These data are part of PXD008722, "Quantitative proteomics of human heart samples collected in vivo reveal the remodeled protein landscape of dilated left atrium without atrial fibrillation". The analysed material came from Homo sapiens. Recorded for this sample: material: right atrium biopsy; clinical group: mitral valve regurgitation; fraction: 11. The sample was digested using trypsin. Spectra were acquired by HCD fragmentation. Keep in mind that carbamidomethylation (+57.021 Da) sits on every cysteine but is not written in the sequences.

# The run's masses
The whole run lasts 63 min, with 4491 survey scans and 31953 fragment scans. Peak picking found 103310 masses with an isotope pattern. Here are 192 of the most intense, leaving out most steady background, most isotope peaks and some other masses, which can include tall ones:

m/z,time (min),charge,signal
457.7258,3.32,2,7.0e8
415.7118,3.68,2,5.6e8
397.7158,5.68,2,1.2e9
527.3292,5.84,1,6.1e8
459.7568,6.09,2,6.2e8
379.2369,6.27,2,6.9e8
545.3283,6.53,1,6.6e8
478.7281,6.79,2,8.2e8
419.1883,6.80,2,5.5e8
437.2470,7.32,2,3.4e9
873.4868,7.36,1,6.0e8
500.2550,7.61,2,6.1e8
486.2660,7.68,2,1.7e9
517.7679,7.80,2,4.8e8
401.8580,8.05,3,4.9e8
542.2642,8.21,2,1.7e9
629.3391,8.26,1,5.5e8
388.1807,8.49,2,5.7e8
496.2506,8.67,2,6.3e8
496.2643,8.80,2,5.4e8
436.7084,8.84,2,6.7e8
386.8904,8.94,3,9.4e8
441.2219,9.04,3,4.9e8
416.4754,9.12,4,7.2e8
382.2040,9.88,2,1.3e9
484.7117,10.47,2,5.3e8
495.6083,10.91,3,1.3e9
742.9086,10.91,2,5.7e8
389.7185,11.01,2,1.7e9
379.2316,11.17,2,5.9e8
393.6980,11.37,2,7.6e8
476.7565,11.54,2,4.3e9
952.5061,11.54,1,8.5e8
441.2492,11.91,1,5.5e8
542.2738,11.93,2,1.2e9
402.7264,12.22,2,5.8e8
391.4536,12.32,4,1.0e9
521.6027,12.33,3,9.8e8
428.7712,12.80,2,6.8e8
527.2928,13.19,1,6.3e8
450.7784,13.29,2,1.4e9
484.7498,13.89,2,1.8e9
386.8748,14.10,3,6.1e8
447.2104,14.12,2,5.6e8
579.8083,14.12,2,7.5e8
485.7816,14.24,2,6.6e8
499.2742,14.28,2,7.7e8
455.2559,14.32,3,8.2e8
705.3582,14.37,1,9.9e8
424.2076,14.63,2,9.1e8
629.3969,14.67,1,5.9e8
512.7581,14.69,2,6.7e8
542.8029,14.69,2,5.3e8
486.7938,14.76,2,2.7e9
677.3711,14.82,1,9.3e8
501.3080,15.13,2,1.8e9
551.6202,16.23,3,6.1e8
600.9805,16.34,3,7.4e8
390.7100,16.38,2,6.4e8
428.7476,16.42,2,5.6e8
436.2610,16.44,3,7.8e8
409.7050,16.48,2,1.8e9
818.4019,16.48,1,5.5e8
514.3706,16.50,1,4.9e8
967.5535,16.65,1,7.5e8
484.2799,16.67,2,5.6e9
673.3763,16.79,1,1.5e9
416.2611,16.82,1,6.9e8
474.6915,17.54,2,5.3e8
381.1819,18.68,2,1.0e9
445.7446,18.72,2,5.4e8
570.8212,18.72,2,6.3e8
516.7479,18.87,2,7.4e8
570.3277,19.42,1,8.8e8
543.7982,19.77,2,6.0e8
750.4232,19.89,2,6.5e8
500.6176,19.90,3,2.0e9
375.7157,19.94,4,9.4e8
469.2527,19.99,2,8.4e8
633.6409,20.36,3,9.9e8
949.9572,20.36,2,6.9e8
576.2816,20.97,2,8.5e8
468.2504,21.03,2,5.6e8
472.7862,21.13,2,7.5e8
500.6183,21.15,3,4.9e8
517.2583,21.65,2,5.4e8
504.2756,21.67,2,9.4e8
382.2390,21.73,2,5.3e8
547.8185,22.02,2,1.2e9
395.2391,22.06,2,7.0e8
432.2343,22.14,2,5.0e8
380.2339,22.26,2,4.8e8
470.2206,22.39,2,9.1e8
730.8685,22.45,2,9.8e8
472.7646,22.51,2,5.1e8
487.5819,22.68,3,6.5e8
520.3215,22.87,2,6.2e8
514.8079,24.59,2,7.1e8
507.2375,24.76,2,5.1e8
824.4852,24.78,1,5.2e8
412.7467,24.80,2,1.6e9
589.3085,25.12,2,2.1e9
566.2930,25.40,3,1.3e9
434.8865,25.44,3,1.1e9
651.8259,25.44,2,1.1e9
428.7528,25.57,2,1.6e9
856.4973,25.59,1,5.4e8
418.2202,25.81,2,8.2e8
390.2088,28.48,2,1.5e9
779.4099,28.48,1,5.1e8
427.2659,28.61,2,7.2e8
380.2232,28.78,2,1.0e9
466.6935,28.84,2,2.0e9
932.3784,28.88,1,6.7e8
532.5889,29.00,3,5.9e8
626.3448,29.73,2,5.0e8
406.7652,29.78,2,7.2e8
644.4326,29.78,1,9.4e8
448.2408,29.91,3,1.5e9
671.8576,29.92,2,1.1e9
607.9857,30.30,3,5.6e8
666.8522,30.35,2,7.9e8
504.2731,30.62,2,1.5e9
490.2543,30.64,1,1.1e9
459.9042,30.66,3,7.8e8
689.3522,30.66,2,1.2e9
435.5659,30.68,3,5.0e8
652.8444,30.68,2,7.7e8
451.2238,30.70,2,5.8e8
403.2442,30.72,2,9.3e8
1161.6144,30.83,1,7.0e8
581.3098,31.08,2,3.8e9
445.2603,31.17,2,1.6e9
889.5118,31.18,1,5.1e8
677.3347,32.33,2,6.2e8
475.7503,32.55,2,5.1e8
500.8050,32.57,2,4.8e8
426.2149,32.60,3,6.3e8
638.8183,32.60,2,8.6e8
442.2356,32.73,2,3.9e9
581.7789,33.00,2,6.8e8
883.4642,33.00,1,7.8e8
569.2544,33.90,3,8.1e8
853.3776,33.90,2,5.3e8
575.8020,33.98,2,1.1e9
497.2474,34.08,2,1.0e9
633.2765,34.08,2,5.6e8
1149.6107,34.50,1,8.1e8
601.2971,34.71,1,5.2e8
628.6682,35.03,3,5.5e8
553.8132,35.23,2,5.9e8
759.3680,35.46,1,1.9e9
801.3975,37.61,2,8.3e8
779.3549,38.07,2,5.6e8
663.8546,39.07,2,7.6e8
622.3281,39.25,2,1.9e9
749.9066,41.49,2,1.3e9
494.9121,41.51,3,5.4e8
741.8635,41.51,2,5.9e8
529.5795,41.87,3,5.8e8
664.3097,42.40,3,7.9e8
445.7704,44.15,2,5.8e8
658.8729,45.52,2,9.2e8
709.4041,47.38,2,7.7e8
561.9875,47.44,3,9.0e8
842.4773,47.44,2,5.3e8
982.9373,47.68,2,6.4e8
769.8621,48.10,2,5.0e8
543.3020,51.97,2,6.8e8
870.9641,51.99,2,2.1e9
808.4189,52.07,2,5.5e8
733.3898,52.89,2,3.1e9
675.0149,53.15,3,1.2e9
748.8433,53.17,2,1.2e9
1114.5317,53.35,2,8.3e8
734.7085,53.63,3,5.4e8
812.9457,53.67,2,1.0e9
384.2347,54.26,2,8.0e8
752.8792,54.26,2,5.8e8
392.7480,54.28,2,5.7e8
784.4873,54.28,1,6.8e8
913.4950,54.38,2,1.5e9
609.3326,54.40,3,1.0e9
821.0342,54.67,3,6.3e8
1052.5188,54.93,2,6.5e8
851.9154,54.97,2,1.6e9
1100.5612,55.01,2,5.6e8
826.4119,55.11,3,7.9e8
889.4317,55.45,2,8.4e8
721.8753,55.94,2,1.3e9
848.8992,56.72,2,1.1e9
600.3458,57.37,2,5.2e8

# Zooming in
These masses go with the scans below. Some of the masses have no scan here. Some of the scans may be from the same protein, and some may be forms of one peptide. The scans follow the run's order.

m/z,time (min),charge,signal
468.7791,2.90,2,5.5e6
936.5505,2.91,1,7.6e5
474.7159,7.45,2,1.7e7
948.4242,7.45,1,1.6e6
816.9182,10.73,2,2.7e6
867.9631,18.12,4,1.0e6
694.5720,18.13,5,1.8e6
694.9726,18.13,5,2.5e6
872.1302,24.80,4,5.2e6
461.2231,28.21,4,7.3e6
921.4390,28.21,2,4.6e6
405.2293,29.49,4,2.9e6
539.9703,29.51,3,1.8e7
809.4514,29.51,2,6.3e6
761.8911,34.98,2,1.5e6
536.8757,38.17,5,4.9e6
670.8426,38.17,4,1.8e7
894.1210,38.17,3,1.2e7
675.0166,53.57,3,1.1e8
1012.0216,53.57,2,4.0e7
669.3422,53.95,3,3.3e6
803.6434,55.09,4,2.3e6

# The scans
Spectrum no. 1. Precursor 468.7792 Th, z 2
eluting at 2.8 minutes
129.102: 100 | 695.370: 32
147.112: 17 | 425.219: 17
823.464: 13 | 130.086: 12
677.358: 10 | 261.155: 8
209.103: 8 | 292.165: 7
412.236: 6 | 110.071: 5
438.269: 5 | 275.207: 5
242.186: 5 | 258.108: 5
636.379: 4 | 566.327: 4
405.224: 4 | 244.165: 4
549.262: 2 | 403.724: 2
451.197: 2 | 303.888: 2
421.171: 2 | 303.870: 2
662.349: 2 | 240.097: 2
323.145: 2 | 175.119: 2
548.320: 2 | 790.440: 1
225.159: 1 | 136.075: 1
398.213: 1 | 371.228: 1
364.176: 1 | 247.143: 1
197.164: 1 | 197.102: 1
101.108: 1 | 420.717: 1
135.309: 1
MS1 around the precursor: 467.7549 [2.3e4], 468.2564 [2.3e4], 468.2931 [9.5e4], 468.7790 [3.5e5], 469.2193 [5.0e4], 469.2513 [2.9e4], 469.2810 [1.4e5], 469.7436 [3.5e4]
Putative peptide: LKEQYKK, 99%
Identified fragments:
m/z 147.112: y1
m/z 275.207: y2
m/z 438.269: y3
m/z 566.327: y4
m/z 695.370: y5
m/z 823.464: y6
m/z 412.236: y6^2+
m/z 242.186: b2
m/z 371.228: b3
m/z 662.349: b5
m/z 790.440: b6
m/z 129.102: y1-18
m/z 130.086: y1-17
m/z 548.320: y4-18
m/z 677.358: y5-18
m/z 403.724: y6-17^2+
m/z 225.159: b2-17
m/z 421.171: internal-EQY
m/z 549.262: internal-KEQY
m/z 101.108: K immonium
m/z 136.075: Y immonium

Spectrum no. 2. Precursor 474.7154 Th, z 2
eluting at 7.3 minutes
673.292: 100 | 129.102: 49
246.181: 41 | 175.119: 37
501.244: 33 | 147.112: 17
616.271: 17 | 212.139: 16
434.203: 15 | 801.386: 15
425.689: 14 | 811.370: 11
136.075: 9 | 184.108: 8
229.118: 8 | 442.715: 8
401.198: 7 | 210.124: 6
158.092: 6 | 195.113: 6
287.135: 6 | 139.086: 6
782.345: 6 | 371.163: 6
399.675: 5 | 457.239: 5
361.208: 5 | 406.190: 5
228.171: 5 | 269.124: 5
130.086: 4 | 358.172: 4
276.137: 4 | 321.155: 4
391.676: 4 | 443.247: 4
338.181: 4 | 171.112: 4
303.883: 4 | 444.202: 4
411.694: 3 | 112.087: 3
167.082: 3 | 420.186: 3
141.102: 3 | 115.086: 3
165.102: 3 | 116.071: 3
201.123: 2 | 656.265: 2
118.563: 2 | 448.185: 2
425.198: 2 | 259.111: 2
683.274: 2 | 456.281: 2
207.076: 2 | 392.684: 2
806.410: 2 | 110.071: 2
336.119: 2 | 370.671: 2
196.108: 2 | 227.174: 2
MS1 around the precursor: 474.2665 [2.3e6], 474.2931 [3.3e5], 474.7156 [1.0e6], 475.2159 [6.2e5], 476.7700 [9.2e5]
Putative peptide: M[Oxidation]KGDYYR, 99%
Identified fragments:
m/z 175.119: y1
m/z 338.181: y2
m/z 501.244: y3
m/z 616.271: y4
m/z 673.292: y5
m/z 801.386: y6
m/z 401.198: y6^2+
m/z 276.137: b2
m/z 448.185: b4
m/z 158.092: y1-17
m/z 321.155: y2-17
m/z 656.265: y5-17
m/z 392.684: y6-17^2+
m/z 212.139: b2-64
m/z 259.111: b2-17
m/z 442.715: p-64^2+
m/z 336.119: internal-GDY
m/z 112.087: R-17 immonium
m/z 136.075: Y immonium

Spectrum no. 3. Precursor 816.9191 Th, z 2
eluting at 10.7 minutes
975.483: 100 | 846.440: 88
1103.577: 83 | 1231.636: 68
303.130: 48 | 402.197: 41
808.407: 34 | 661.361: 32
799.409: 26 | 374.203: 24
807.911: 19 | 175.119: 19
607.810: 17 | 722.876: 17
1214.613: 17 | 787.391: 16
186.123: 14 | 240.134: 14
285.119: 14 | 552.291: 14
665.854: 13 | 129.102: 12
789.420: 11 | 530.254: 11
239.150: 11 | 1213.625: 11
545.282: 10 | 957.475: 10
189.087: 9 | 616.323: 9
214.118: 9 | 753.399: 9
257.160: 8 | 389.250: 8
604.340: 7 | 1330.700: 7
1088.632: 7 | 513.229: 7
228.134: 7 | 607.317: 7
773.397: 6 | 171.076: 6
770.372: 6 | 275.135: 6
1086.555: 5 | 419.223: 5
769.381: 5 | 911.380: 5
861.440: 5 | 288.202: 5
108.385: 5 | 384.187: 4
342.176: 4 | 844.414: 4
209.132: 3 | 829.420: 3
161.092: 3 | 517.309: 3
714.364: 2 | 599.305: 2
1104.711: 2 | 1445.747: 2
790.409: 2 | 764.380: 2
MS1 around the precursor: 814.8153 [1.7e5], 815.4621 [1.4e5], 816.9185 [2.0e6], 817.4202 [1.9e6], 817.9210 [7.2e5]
Putative peptide: STNVQKEGQGSQTLR, 99%
Identified fragments:
m/z 175.119: y1
m/z 288.202: y2
m/z 389.250: y3
m/z 517.309: y4
m/z 604.340: y5
m/z 661.361: y6
m/z 789.420: y7
m/z 846.440: y8
m/z 975.483: y9
m/z 1103.577: y10
m/z 552.291: y10^2+
m/z 1231.636: y11
m/z 616.323: y11^2+
m/z 1330.700: y12
m/z 665.854: y12^2+
m/z 722.876: y13^2+
m/z 773.397: y14^2+
m/z 189.087: b2
m/z 303.130: b3
m/z 402.197: b4
m/z 530.254: b5
m/z 787.391: b7
m/z 844.414: b8
m/z 829.420: y8-17
m/z 957.475: y9-18
m/z 1086.555: y10-17
m/z 1213.625: y11-18
m/z 1214.613: y11-17
m/z 607.317: y11-18^2+
m/z 607.810: y11-17^2+
m/z 714.364: y13-17^2+
m/z 171.076: b2-18
m/z 285.119: b3-18
m/z 384.187: b4-18
m/z 513.229: b5-17
m/z 769.381: b7-18
m/z 770.372: b7-17
m/z 161.092: a2
m/z 275.135: a3
m/z 374.203: a4
m/z 807.911: p-18^2+
m/z 808.407: p-17^2+
m/z 186.123: internal-NV-28
m/z 214.118: internal-NV
m/z 228.134: internal-VQ
m/z 257.160: internal-QK
m/z 342.176: internal-NVQ

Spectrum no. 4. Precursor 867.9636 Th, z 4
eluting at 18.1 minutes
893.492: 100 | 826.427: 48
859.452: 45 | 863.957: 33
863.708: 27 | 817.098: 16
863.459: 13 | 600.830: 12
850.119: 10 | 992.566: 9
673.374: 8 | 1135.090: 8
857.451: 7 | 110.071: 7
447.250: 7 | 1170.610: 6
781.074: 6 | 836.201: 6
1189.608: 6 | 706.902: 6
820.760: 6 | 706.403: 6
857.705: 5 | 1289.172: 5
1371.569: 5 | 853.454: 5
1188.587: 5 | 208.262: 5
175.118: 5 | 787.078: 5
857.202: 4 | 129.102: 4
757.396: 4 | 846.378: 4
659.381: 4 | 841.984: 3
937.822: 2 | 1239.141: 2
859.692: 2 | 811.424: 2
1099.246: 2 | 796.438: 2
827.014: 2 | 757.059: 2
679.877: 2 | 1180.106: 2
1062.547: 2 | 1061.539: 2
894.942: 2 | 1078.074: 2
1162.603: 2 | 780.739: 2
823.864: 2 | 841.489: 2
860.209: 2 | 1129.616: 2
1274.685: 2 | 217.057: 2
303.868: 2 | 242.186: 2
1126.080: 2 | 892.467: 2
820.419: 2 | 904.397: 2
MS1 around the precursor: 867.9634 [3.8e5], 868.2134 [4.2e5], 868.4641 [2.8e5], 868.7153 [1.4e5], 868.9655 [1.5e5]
Putative peptide: ERRPVRPHTVEKPVPSSSGGDAHVPHGSQVIR, 90%
Identified fragments:
m/z 175.118: y1
m/z 659.381: y6
m/z 796.438: y7
m/z 893.492: y8
m/z 447.250: y8^2+
m/z 992.566: y9
m/z 600.830: y11^2+
m/z 892.467: y26^3+
m/z 1129.616: b9
m/z 841.489: b14^2+
m/z 1135.090: b21^2+
m/z 757.059: b21^3+
m/z 1170.610: b22^2+
m/z 780.739: b22^3+
m/z 1239.141: b23^2+
m/z 826.427: b23^3+
m/z 859.452: b24^3+
m/z 1126.080: b21-18^2+
m/z 863.459: p-18^4+
m/z 863.708: p-17^4+
m/z 110.071: H immonium
m/z 757.396: b21^3+ iso1
m/z 863.957: p-17^4+ iso1

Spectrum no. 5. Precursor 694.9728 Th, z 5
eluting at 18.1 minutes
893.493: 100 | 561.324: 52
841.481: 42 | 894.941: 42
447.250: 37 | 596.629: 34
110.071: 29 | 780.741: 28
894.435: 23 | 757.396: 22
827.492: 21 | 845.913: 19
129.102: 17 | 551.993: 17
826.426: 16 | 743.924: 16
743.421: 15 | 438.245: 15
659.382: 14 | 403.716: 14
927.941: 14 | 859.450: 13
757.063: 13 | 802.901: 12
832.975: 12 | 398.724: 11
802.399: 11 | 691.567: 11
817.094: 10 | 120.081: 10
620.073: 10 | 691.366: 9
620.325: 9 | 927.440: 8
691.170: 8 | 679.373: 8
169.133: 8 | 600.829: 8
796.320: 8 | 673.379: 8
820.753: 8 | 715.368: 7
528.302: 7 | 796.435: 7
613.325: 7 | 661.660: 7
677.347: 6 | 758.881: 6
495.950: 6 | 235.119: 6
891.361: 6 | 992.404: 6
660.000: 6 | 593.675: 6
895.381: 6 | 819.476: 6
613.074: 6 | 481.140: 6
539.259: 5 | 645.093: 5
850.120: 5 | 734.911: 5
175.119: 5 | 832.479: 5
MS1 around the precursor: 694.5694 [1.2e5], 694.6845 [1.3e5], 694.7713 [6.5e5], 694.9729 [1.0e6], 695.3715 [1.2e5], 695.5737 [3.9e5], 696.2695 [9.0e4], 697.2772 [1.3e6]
Putative peptide: ERRPVRPHTVEKPVPSSSGGDAHVPHGSQVIR selected as M+2, 90%
Identified fragments:
m/z 175.119: y1
m/z 659.382: y6
m/z 796.435: y7
m/z 398.724: y7^2+
m/z 893.493: y8
m/z 447.250: y8^2+
m/z 600.829: y11^2+
m/z 715.368: y14^2+
m/z 758.881: y15^2+
m/z 802.399: y16^2+
m/z 845.913: y17^2+
m/z 894.435: y18^2+
m/z 596.629: y18^3+
m/z 679.373: b11^2+
m/z 743.421: b12^2+
m/z 495.950: b12^3+
m/z 528.302: b13^3+
m/z 841.481: b14^2+
m/z 561.324: b14^3+
m/z 593.675: b15^3+
m/z 757.063: b21^3+
m/z 780.741: b22^3+
m/z 826.426: b23^3+
m/z 859.450: b24^3+
m/z 438.245: y8-18^2+
m/z 734.911: b12-17^2+
m/z 832.479: b14-18^2+
m/z 832.975: b14-17^2+
m/z 691.170: p-17^5+
m/z 235.119: internal-PH
m/z 110.071: H immonium
m/z 691.366: p-17^5+ iso1
m/z 691.567: p-17^5+ iso2
m/z 743.924: b12^2+ iso1
m/z 757.396: b21^3+ iso1
m/z 802.901: y16^2+ iso1
m/z 894.941: y18^2+ iso1

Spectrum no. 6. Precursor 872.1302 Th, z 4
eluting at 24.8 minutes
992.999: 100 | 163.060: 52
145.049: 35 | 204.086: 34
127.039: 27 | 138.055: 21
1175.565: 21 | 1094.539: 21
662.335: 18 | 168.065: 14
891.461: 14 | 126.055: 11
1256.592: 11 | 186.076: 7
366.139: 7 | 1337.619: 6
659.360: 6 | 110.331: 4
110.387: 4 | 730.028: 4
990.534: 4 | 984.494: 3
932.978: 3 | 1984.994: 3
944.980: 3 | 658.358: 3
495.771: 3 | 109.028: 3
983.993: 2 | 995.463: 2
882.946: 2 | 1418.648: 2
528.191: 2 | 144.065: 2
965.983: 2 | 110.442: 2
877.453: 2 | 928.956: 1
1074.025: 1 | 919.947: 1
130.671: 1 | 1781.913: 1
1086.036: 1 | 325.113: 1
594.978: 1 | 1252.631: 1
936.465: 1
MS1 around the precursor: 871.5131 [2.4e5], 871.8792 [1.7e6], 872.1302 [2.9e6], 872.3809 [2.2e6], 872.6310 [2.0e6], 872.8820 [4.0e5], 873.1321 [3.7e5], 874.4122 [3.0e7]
Putative peptide: TN[Glycan:HexNAc2Hex8]VSKFDLPNREAYK selected as M+1, 90%
Identified fragments:
m/z 877.453: y7
m/z 990.534: y8
m/z 495.771: y8^2+
m/z 1252.631: y10
m/z 659.360: b6-18
m/z 138.055: oxonium HexNAc fragment
m/z 144.065: oxonium HexNAc fragment
m/z 168.065: oxonium HexNAc-2H2O
m/z 186.076: oxonium HexNAc-H2O
m/z 204.086: oxonium HexNAc
m/z 366.139: oxonium HexHexNAc
m/z 528.191: oxonium Hex2HexNAc
m/z 662.335: Y1^3+
m/z 730.028: Y2^3+
m/z 891.461: Y0^2+
m/z 992.999: Y1^2+
m/z 1094.539: Y2^2+
m/z 1175.565: Y3^2+
m/z 1256.592: Y4^2+
m/z 1337.619: Y5^2+
m/z 1781.913: Y0
m/z 1984.994: Y1

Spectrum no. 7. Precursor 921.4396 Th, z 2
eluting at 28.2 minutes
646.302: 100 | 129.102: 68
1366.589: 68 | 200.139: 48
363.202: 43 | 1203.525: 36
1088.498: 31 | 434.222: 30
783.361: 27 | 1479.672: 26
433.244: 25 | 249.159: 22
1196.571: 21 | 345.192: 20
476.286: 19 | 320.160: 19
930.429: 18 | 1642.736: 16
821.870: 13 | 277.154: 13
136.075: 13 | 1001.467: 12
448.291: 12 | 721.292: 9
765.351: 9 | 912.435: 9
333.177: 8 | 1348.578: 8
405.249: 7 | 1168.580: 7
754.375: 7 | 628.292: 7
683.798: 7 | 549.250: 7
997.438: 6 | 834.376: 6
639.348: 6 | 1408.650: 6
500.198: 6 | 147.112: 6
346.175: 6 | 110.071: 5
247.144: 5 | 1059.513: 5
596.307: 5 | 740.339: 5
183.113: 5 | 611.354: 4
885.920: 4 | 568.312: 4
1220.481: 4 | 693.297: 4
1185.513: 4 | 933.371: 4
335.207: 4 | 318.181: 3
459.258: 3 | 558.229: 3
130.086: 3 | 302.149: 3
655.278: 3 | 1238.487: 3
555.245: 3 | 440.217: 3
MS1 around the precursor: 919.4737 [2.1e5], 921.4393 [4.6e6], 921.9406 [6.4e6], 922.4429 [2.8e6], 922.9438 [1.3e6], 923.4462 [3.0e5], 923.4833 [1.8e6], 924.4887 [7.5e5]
Putative peptide: AKYIYDSAFHPDTGEK, 99%
Identified fragments:
m/z 147.112: y1
m/z 333.177: y3
m/z 434.222: y4
m/z 549.250: y5
m/z 646.302: y6
m/z 783.361: y7
m/z 930.429: y8
m/z 1001.467: y9
m/z 1088.498: y10
m/z 1203.525: y11
m/z 1366.589: y12
m/z 683.798: y12^2+
m/z 1479.672: y13
m/z 740.339: y13^2+
m/z 1642.736: y14
m/z 821.870: y14^2+
m/z 885.920: y15^2+
m/z 200.139: b2
m/z 363.202: b3
m/z 476.286: b4
m/z 639.348: b5
m/z 754.375: b6
m/z 1059.513: b9
m/z 1196.571: b10
m/z 1408.650: b12
m/z 129.102: y1-18
m/z 130.086: y1-17
m/z 628.292: y6-18
m/z 765.351: y7-18
m/z 1185.513: y11-18
m/z 1348.578: y12-18
m/z 183.113: b2-17
m/z 345.192: b3-18
m/z 346.175: b3-17
m/z 459.258: b4-17
m/z 335.207: a3
m/z 448.291: a4
m/z 611.354: a5
m/z 1168.580: a10
m/z 249.159: internal-YI-28
m/z 277.154: internal-YI
m/z 405.249: internal-KYI
m/z 440.217: internal-YIY
m/z 500.198: internal-PDTGE
m/z 555.245: internal-YIYD
m/z 568.312: internal-KYIY
m/z 110.071: H immonium
m/z 136.075: Y immonium

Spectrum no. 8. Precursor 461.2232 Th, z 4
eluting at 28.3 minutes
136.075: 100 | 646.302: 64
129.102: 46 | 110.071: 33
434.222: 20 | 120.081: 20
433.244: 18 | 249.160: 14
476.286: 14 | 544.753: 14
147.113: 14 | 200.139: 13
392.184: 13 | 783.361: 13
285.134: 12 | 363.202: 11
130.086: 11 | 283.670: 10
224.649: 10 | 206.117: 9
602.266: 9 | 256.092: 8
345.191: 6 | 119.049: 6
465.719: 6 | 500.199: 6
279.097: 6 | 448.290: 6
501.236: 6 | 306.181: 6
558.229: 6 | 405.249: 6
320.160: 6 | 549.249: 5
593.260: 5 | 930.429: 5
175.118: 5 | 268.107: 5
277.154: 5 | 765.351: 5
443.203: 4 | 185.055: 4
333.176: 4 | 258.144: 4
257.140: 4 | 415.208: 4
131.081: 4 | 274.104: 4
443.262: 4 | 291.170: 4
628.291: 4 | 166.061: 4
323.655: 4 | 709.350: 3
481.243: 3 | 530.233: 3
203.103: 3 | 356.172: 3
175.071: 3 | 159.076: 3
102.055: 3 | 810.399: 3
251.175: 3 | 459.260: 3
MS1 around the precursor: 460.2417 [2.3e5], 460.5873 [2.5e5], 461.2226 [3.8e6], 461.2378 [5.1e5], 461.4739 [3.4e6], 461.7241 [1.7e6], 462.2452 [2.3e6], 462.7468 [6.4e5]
The same neutral mass as scan 7, in a different charge state and at about the same time. The peaks in common include scan 7's b4, y1, y3, y4, y5, y6, y7 and y8.
Putative peptide: AKYIYDSAFHPDTGEK, 99%
Identified fragments:
m/z 147.113: y1
m/z 333.176: y3
m/z 434.222: y4
m/z 549.249: y5
m/z 646.302: y6
m/z 323.655: y6^2+
m/z 783.361: y7
m/z 392.184: y7^2+
m/z 930.429: y8
m/z 465.719: y8^2+
m/z 501.236: y9^2+
m/z 544.753: y10^2+
m/z 602.266: y11^2+
m/z 200.139: b2
m/z 363.202: b3
m/z 476.286: b4
m/z 129.102: y1-18
m/z 130.086: y1-17
m/z 258.144: y2-18
m/z 628.291: y6-18
m/z 765.351: y7-18
m/z 593.260: y11-18^2+
m/z 345.191: b3-18
m/z 459.260: b4-17
m/z 448.290: a4
m/z 131.081: internal-SA-28
m/z 159.076: internal-SA
m/z 249.160: internal-YI-28
m/z 256.092: internal-DSA-18
m/z 257.140: internal-FH-28
m/z 274.104: internal-DSA
m/z 277.154: internal-YI
m/z 279.097: internal-YD
m/z 285.134: internal-FH
m/z 356.172: internal-AFH
m/z 405.249: internal-KYI
m/z 443.203: internal-SAFH
m/z 500.199: internal-PDTGE
m/z 102.055: E immonium
m/z 110.071: H immonium
m/z 120.081: F immonium
m/z 136.075: Y immonium

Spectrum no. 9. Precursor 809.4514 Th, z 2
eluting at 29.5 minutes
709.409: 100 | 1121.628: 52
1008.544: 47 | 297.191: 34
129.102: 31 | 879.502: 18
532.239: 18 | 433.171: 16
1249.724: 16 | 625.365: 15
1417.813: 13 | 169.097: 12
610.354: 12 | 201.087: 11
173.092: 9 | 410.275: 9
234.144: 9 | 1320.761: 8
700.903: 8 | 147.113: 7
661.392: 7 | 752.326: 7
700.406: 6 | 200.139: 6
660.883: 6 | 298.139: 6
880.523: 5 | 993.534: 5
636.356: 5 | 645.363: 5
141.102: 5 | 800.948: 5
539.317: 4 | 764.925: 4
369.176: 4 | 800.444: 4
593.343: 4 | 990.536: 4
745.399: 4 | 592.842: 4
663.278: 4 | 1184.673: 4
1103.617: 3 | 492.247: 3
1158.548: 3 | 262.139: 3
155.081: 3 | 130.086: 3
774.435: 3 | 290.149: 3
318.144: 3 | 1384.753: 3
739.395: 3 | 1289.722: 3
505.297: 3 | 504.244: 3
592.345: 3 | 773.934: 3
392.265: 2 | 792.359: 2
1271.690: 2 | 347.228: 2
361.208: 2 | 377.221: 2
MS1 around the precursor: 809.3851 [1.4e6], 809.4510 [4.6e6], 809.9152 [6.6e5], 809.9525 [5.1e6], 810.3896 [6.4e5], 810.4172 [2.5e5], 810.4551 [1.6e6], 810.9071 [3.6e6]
Putative peptide: AEPAKIEAFRASLSK, 99%
Identified fragments:
m/z 147.113: y1
m/z 234.144: y2
m/z 347.228: y3
m/z 505.297: y5
m/z 661.392: y6
m/z 879.502: y8
m/z 1008.544: y9
m/z 1121.628: y10
m/z 1249.724: y11
m/z 625.365: y11^2+
m/z 1320.761: y12
m/z 660.883: y12^2+
m/z 1417.813: y13
m/z 709.409: y13^2+
m/z 773.934: y14^2+
m/z 201.087: b2
m/z 298.139: b3
m/z 369.176: b4
m/z 610.354: b6
m/z 739.395: b7
m/z 1384.753: b13
m/z 129.102: y1-18
m/z 130.086: y1-17
m/z 990.536: y9-18
m/z 1103.617: y10-18
m/z 700.406: y13-18^2+
m/z 700.903: y13-17^2+
m/z 764.925: y14-18^2+
m/z 592.345: b6-18
m/z 173.092: a2
m/z 800.444: p-18^2+
m/z 141.102: internal-PA-28
m/z 169.097: internal-PA
m/z 200.139: internal-AK
m/z 297.191: internal-PAK
m/z 410.275: internal-PAKI
m/z 539.317: internal-PAKIE
m/z 774.435: y14^2+ iso1
m/z 800.948: p-18^2+ iso1

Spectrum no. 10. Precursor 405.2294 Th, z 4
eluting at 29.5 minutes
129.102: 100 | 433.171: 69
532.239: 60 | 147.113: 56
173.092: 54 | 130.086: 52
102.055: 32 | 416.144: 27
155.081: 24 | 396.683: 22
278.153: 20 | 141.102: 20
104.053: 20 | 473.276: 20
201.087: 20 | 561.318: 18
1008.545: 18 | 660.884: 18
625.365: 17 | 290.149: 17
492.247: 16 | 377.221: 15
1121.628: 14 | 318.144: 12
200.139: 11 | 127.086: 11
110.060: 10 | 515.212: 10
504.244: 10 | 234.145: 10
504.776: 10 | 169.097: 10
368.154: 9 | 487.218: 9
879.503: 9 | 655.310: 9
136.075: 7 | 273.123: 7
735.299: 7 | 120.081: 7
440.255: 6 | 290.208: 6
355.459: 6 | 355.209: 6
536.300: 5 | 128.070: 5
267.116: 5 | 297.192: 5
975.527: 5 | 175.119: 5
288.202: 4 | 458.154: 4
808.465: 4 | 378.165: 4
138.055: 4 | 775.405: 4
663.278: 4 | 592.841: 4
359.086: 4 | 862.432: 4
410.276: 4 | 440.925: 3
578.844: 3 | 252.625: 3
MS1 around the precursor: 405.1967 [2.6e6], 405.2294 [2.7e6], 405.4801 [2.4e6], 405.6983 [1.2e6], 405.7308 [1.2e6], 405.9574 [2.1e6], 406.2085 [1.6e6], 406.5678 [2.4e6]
Same neutral mass as scan 9, at another charge and at about the same time. The peaks in common include scan 9's b2, y1, y2, y8, y9, y10, y11^2+ and y12^2+.
Putative peptide: AEPAKIEAFRASLSK, 99%
Identified fragments:
m/z 147.113: y1
m/z 234.145: y2
m/z 808.465: y7
m/z 879.503: y8
m/z 440.255: y8^2+
m/z 1008.545: y9
m/z 504.776: y9^2+
m/z 1121.628: y10
m/z 561.318: y10^2+
m/z 625.365: y11^2+
m/z 660.884: y12^2+
m/z 440.925: y12^3+
m/z 473.276: y13^3+
m/z 355.209: y13^4+
m/z 201.087: b2
m/z 129.102: y1-18
m/z 130.086: y1-17
m/z 173.092: a2
m/z 297.192: internal-PAK
m/z 410.276: internal-PAKI
m/z 102.055: E immonium
m/z 120.081: F immonium
m/z 355.459: y13^4+ iso1

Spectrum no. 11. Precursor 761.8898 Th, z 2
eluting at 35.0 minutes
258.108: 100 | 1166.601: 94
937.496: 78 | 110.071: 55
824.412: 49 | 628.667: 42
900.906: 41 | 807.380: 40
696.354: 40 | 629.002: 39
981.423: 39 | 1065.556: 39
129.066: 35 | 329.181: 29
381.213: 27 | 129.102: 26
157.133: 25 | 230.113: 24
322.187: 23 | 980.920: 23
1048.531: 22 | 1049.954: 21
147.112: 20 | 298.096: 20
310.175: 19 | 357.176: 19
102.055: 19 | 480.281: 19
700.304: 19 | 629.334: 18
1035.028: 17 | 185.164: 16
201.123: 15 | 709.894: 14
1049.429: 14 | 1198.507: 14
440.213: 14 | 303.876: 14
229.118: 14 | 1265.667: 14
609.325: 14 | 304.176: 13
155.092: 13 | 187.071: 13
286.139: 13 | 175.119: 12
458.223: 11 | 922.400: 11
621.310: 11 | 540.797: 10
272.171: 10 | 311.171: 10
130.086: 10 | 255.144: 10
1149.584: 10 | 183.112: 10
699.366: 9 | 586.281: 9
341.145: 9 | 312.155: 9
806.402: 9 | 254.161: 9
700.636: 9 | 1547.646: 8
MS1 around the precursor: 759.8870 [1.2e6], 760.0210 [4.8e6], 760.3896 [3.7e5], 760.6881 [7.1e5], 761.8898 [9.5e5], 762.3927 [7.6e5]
Putative peptide: AGEVTQLQSEVAYK, 99%
Identified fragments:
m/z 147.112: y1
m/z 310.175: y2
m/z 381.213: y3
m/z 480.281: y4
m/z 609.325: y5
m/z 696.354: y6
m/z 824.412: y7
m/z 937.496: y8
m/z 1065.556: y9
m/z 1166.601: y10
m/z 1265.667: y11
m/z 129.066: b2
m/z 258.108: b3
m/z 357.176: b4
m/z 458.223: b5
m/z 586.281: b6
m/z 699.366: b7
m/z 129.102: y1-18
m/z 130.086: y1-17
m/z 806.402: y7-18
m/z 807.380: y7-17
m/z 1048.531: y9-17
m/z 1149.584: y10-17
m/z 440.213: b5-18
m/z 230.113: a3
m/z 329.181: a4
m/z 183.112: internal-VT-18
m/z 187.071: internal-GE
m/z 201.123: internal-VT
m/z 229.118: internal-EV
m/z 286.139: internal-GEV
m/z 102.055: E immonium

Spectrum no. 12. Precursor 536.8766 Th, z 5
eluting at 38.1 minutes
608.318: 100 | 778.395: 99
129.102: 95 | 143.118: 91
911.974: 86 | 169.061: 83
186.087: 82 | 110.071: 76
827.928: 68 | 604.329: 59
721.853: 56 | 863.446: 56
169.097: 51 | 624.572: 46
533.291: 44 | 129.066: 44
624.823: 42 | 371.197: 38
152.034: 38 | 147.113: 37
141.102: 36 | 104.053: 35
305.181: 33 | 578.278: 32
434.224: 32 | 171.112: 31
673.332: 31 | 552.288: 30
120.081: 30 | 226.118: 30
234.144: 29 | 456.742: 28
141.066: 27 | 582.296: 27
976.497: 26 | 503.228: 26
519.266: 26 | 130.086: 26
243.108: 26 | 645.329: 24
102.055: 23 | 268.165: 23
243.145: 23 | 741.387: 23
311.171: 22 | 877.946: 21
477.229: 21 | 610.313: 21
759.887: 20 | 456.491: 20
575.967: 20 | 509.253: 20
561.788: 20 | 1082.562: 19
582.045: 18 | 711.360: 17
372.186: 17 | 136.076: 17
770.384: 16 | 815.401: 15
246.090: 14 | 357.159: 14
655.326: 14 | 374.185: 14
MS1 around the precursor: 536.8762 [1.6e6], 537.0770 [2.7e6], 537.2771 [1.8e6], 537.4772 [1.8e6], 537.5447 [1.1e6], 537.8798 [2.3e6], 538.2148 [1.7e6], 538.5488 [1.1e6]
Putative peptide: GQGIMNKEPAVIGRPDFEHAVEASK, 99%
Identified fragments:
m/z 147.113: y1
m/z 234.144: y2
m/z 305.181: y3
m/z 434.224: y4
m/z 533.291: y5
m/z 604.329: y6
m/z 741.387: y7
m/z 371.197: y7^2+
m/z 509.253: y9^2+
m/z 721.853: y13^2+
m/z 778.395: y14^2+
m/z 519.266: y14^3+
m/z 827.928: y15^2+
m/z 552.288: y15^3+
m/z 863.446: y16^2+
m/z 575.967: y16^3+
m/z 911.974: y17^2+
m/z 608.318: y17^3+
m/z 976.497: y18^2+
m/z 186.087: b2
m/z 243.108: b3
m/z 129.102: y1-18
m/z 130.086: y1-17
m/z 169.061: b2-17
m/z 711.360: b7-18
m/z 141.102: internal-PA-28
m/z 143.118: internal-GI-28
m/z 169.097: internal-PA
m/z 171.112: internal-GI
m/z 243.145: internal-NK
m/z 246.090: internal-MN
m/z 268.165: internal-PAV
m/z 372.186: internal-NKE
m/z 374.185: internal-MNK
m/z 503.228: internal-MNKE
m/z 102.055: E immonium
m/z 104.053: M immonium
m/z 110.071: H immonium
m/z 120.081: F immonium

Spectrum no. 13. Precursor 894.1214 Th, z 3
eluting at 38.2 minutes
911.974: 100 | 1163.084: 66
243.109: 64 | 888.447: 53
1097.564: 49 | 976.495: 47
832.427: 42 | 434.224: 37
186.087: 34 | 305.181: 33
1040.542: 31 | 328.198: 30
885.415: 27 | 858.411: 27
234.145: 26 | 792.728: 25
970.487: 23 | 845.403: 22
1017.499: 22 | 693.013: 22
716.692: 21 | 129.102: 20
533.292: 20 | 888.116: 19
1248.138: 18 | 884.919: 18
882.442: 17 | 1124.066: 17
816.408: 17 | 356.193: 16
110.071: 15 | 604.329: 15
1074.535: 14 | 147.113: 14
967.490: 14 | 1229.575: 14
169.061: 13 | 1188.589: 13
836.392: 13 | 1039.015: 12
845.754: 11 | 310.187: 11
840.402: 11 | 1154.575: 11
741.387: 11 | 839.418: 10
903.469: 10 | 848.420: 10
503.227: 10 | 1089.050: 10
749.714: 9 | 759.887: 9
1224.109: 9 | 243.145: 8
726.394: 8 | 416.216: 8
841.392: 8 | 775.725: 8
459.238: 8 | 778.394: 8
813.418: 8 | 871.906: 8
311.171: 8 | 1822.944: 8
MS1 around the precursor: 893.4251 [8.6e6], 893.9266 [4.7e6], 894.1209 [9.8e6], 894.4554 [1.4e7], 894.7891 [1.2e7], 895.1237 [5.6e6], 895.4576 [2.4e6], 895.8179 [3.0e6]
Same neutral mass as scan 12, at another charge and at about the same time. Shared peaks include scan 12's y3, y4, y5, y6, y7, y14^2+, y17^2+ and y18^2+.
Putative peptide: GQGIMNKEPAVIGRPDFEHAVEASK, 99%
Identified fragments:
m/z 147.113: y1
m/z 234.145: y2
m/z 305.181: y3
m/z 434.224: y4
m/z 533.292: y5
m/z 604.329: y6
m/z 741.387: y7
m/z 1017.499: y9
m/z 1229.575: y11
m/z 778.394: y14^2+
m/z 1822.944: y17
m/z 911.974: y17^2+
m/z 976.495: y18^2+
m/z 1040.542: y19^2+
m/z 1097.564: y20^2+
m/z 1163.084: y21^2+
m/z 813.418: y22^3+
m/z 1248.138: y23^2+
m/z 186.087: b2
m/z 243.109: b3
m/z 356.193: b4
m/z 858.411: b8
m/z 726.394: b14^2+
m/z 832.427: b16^2+
m/z 970.487: b18^2+
m/z 1039.015: b19^2+
m/z 1074.535: b20^2+
m/z 1124.066: b21^2+
m/z 1188.589: b22^2+
m/z 1224.109: b23^2+
m/z 129.102: y1-18
m/z 416.216: y4-18
m/z 903.469: y17-17^2+
m/z 967.490: y18-18^2+
m/z 1089.050: y20-17^2+
m/z 1154.575: y21-17^2+
m/z 169.061: b2-17
m/z 840.402: b8-18
m/z 841.392: b8-17
m/z 328.198: a4
m/z 888.116: p-18^3+
m/z 888.447: p-17^3+
m/z 243.145: internal-NK
m/z 503.227: internal-MNKE
m/z 110.071: H immonium

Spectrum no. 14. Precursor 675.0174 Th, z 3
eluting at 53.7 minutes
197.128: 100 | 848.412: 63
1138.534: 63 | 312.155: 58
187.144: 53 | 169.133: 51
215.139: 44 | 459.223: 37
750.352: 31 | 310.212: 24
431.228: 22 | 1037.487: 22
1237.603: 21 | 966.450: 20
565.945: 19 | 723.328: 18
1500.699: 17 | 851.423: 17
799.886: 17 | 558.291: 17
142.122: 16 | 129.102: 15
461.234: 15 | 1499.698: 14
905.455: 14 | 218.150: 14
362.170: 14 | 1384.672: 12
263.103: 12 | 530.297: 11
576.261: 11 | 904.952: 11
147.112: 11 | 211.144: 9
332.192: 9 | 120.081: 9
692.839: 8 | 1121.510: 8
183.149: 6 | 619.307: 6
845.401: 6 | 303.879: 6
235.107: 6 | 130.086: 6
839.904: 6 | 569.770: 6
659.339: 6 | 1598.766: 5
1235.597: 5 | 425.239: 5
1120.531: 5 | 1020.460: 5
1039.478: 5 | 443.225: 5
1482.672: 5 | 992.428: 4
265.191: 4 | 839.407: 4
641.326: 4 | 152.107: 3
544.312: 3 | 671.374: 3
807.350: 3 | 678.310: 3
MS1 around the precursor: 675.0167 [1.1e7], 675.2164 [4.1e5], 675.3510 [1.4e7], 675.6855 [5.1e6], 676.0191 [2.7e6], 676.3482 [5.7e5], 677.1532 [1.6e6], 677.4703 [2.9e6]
Putative peptide: ITLPVDFVTADKFDENAK, 99%
Identified fragments:
m/z 147.112: y1
m/z 218.150: y2
m/z 332.192: y3
m/z 461.234: y4
m/z 576.261: y5
m/z 723.328: y6
m/z 362.170: y6^2+
m/z 851.423: y7
m/z 966.450: y8
m/z 1037.487: y9
m/z 1138.534: y10
m/z 569.770: y10^2+
m/z 1237.603: y11
m/z 619.307: y11^2+
m/z 1384.672: y12
m/z 692.839: y12^2+
m/z 1499.698: y13
m/z 750.352: y13^2+
m/z 1598.766: y14
m/z 799.886: y14^2+
m/z 848.412: y15^2+
m/z 565.945: y15^3+
m/z 904.952: y16^2+
m/z 215.139: b2
m/z 129.102: y1-18
m/z 130.086: y1-17
m/z 443.225: y4-18
m/z 1020.460: y9-17
m/z 1120.531: y10-18
m/z 1121.510: y10-17
m/z 1482.672: y13-17
m/z 839.407: y15-18^2+
m/z 839.904: y15-17^2+
m/z 197.128: b2-18
m/z 310.212: b3-18
m/z 187.144: a2
m/z 183.149: internal-LP-28
m/z 211.144: internal-LP
m/z 235.107: internal-DF-28
m/z 263.103: internal-DF
m/z 312.155: internal-PVD
m/z 425.239: internal-LPVD
m/z 459.223: internal-PVDF
m/z 558.291: internal-PVDFV
m/z 659.339: internal-PVDFVT
m/z 120.081: F immonium
m/z 905.455: y16^2+ iso1
m/z 1500.699: y13 iso1

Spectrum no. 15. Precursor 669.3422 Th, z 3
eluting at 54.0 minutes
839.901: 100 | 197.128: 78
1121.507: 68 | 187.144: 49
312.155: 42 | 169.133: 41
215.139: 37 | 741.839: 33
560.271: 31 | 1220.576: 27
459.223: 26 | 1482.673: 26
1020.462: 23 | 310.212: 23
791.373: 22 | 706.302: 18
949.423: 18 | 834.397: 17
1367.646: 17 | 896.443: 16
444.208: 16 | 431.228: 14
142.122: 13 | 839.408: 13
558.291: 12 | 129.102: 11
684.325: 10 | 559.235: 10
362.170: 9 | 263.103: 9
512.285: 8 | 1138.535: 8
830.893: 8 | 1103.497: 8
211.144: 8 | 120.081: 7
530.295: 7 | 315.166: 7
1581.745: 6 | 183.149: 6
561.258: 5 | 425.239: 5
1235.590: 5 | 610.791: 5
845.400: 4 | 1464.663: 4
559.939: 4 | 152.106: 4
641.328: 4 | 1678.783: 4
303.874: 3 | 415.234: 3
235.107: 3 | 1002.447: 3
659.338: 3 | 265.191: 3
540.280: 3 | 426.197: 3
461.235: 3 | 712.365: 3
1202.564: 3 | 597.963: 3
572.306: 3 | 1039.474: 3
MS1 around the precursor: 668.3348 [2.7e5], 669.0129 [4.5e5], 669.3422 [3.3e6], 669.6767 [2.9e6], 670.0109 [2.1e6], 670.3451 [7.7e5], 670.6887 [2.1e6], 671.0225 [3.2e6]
Putative peptide: no reliable match

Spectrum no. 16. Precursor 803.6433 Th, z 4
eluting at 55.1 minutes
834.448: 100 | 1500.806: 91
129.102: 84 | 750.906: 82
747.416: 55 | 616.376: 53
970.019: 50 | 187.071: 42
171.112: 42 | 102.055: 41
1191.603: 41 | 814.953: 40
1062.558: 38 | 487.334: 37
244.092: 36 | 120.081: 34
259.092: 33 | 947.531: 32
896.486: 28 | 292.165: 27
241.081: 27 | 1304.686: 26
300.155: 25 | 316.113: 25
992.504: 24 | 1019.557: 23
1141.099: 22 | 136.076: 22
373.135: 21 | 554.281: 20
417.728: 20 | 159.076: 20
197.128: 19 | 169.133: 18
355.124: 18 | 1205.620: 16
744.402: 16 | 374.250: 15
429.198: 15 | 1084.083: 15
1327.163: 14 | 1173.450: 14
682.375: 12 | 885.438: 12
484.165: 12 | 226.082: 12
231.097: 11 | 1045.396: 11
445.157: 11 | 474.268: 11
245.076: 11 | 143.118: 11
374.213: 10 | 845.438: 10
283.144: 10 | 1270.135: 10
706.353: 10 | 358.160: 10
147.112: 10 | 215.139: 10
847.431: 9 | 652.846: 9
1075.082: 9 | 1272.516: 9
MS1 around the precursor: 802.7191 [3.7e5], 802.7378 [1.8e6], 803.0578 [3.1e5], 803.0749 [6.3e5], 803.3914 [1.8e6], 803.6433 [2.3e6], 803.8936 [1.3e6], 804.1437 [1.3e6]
Putative peptide: IGEEENEEDQVFYKPVIEDLSMELARK selected as M+1, 99%
Identified fragments:
m/z 147.112: y1
m/z 374.250: y3
m/z 487.334: y4
m/z 616.376: y5
m/z 747.416: y6
m/z 374.213: y6^2+
m/z 834.448: y7
m/z 417.728: y7^2+
m/z 947.531: y8
m/z 474.268: y8^2+
m/z 1062.558: y9
m/z 1191.603: y10
m/z 1304.686: y11
m/z 652.846: y11^2+
m/z 1500.806: y13
m/z 750.906: y13^2+
m/z 814.953: y14^2+
m/z 896.486: y15^2+
m/z 970.019: y16^2+
m/z 1019.557: y17^2+
m/z 1141.099: y19^2+
m/z 1205.620: y20^2+
m/z 1270.135: y21^2+
m/z 1327.163: y22^2+
m/z 171.112: b2
m/z 300.155: b3
m/z 429.198: b4
m/z 1045.396: b9
m/z 1173.450: b10
m/z 1272.516: b11
m/z 129.102: y1-18
m/z 143.118: a2
m/z 159.076: internal-GE-28
m/z 169.133: internal-PV-28
m/z 187.071: internal-GE
m/z 197.128: internal-PV
m/z 226.082: internal-EN-18
m/z 231.097: internal-EE-28
m/z 241.081: internal-EE-18
m/z 244.092: internal-EN
m/z 245.076: internal-ED
m/z 259.092: internal-EE
m/z 292.165: internal-YK
m/z 316.113: internal-GEE
m/z 355.124: internal-EEN-18
m/z 358.160: internal-IED
m/z 373.135: internal-EEN
m/z 445.157: internal-GEEE
m/z 554.281: internal-PVIED
m/z 102.055: E immonium
m/z 120.081: F immonium
m/z 136.076: Y immonium

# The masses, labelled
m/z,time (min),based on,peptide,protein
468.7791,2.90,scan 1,LKEQYKK,STRN (or a close relative)
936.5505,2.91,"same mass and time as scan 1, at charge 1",LKEQYKK,STRN (or a close relative)
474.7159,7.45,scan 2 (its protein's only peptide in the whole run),M[Oxidation]KGDYYR,YWHAG (or a close relative) (rests on one peptide)
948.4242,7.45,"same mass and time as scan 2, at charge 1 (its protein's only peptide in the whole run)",M[Oxidation]KGDYYR,YWHAG (or a close relative) (rests on one peptide)
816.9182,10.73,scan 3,STNVQKEGQGSQTLR,SLC30A9
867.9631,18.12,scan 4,ERRPVRPHTVEKPVPSSSGGDAHVPHGSQVIR,PITRM1
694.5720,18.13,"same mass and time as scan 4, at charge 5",ERRPVRPHTVEKPVPSSSGGDAHVPHGSQVIR,PITRM1
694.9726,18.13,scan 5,ERRPVRPHTVEKPVPSSSGGDAHVPHGSQVIR selected as M+2,PITRM1
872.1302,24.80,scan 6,TN[Glycan:HexNAc2Hex8]VSKFDLPNREAYK selected as M+1,SRL
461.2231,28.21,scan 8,AKYIYDSAFHPDTGEK,SFXN1
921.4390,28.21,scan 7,AKYIYDSAFHPDTGEK,SFXN1
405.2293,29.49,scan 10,AEPAKIEAFRASLSK,PGK1
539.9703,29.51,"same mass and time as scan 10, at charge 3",AEPAKIEAFRASLSK,PGK1
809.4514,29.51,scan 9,AEPAKIEAFRASLSK,PGK1
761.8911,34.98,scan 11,AGEVTQLQSEVAYK,NEBL
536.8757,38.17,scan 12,GQGIMNKEPAVIGRPDFEHAVEASK,NEBL
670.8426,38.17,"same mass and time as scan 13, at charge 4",GQGIMNKEPAVIGRPDFEHAVEASK,NEBL
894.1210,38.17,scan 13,GQGIMNKEPAVIGRPDFEHAVEASK,NEBL
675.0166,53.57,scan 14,ITLPVDFVTADKFDENAK,PGK1
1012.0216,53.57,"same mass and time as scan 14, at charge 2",ITLPVDFVTADKFDENAK,PGK1
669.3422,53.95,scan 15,unknown,-
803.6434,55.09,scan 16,IGEEENEEDQVFYKPVIEDLSMELARK selected as M+1,NEBL

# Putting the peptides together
- Scans 9, 10 and 14: 2 peptides of Phosphoglycerate kinase 1 (PGK1, P00558). These scans cover residues 142-156 and 280-297 of its 417 residues.
- Scans 11, 12, 13 and 16: 3 peptides of Nebulette (NEBL, O76041). These scans cover residues 18-44, 114-127 and 200-224 of its 1014 residues.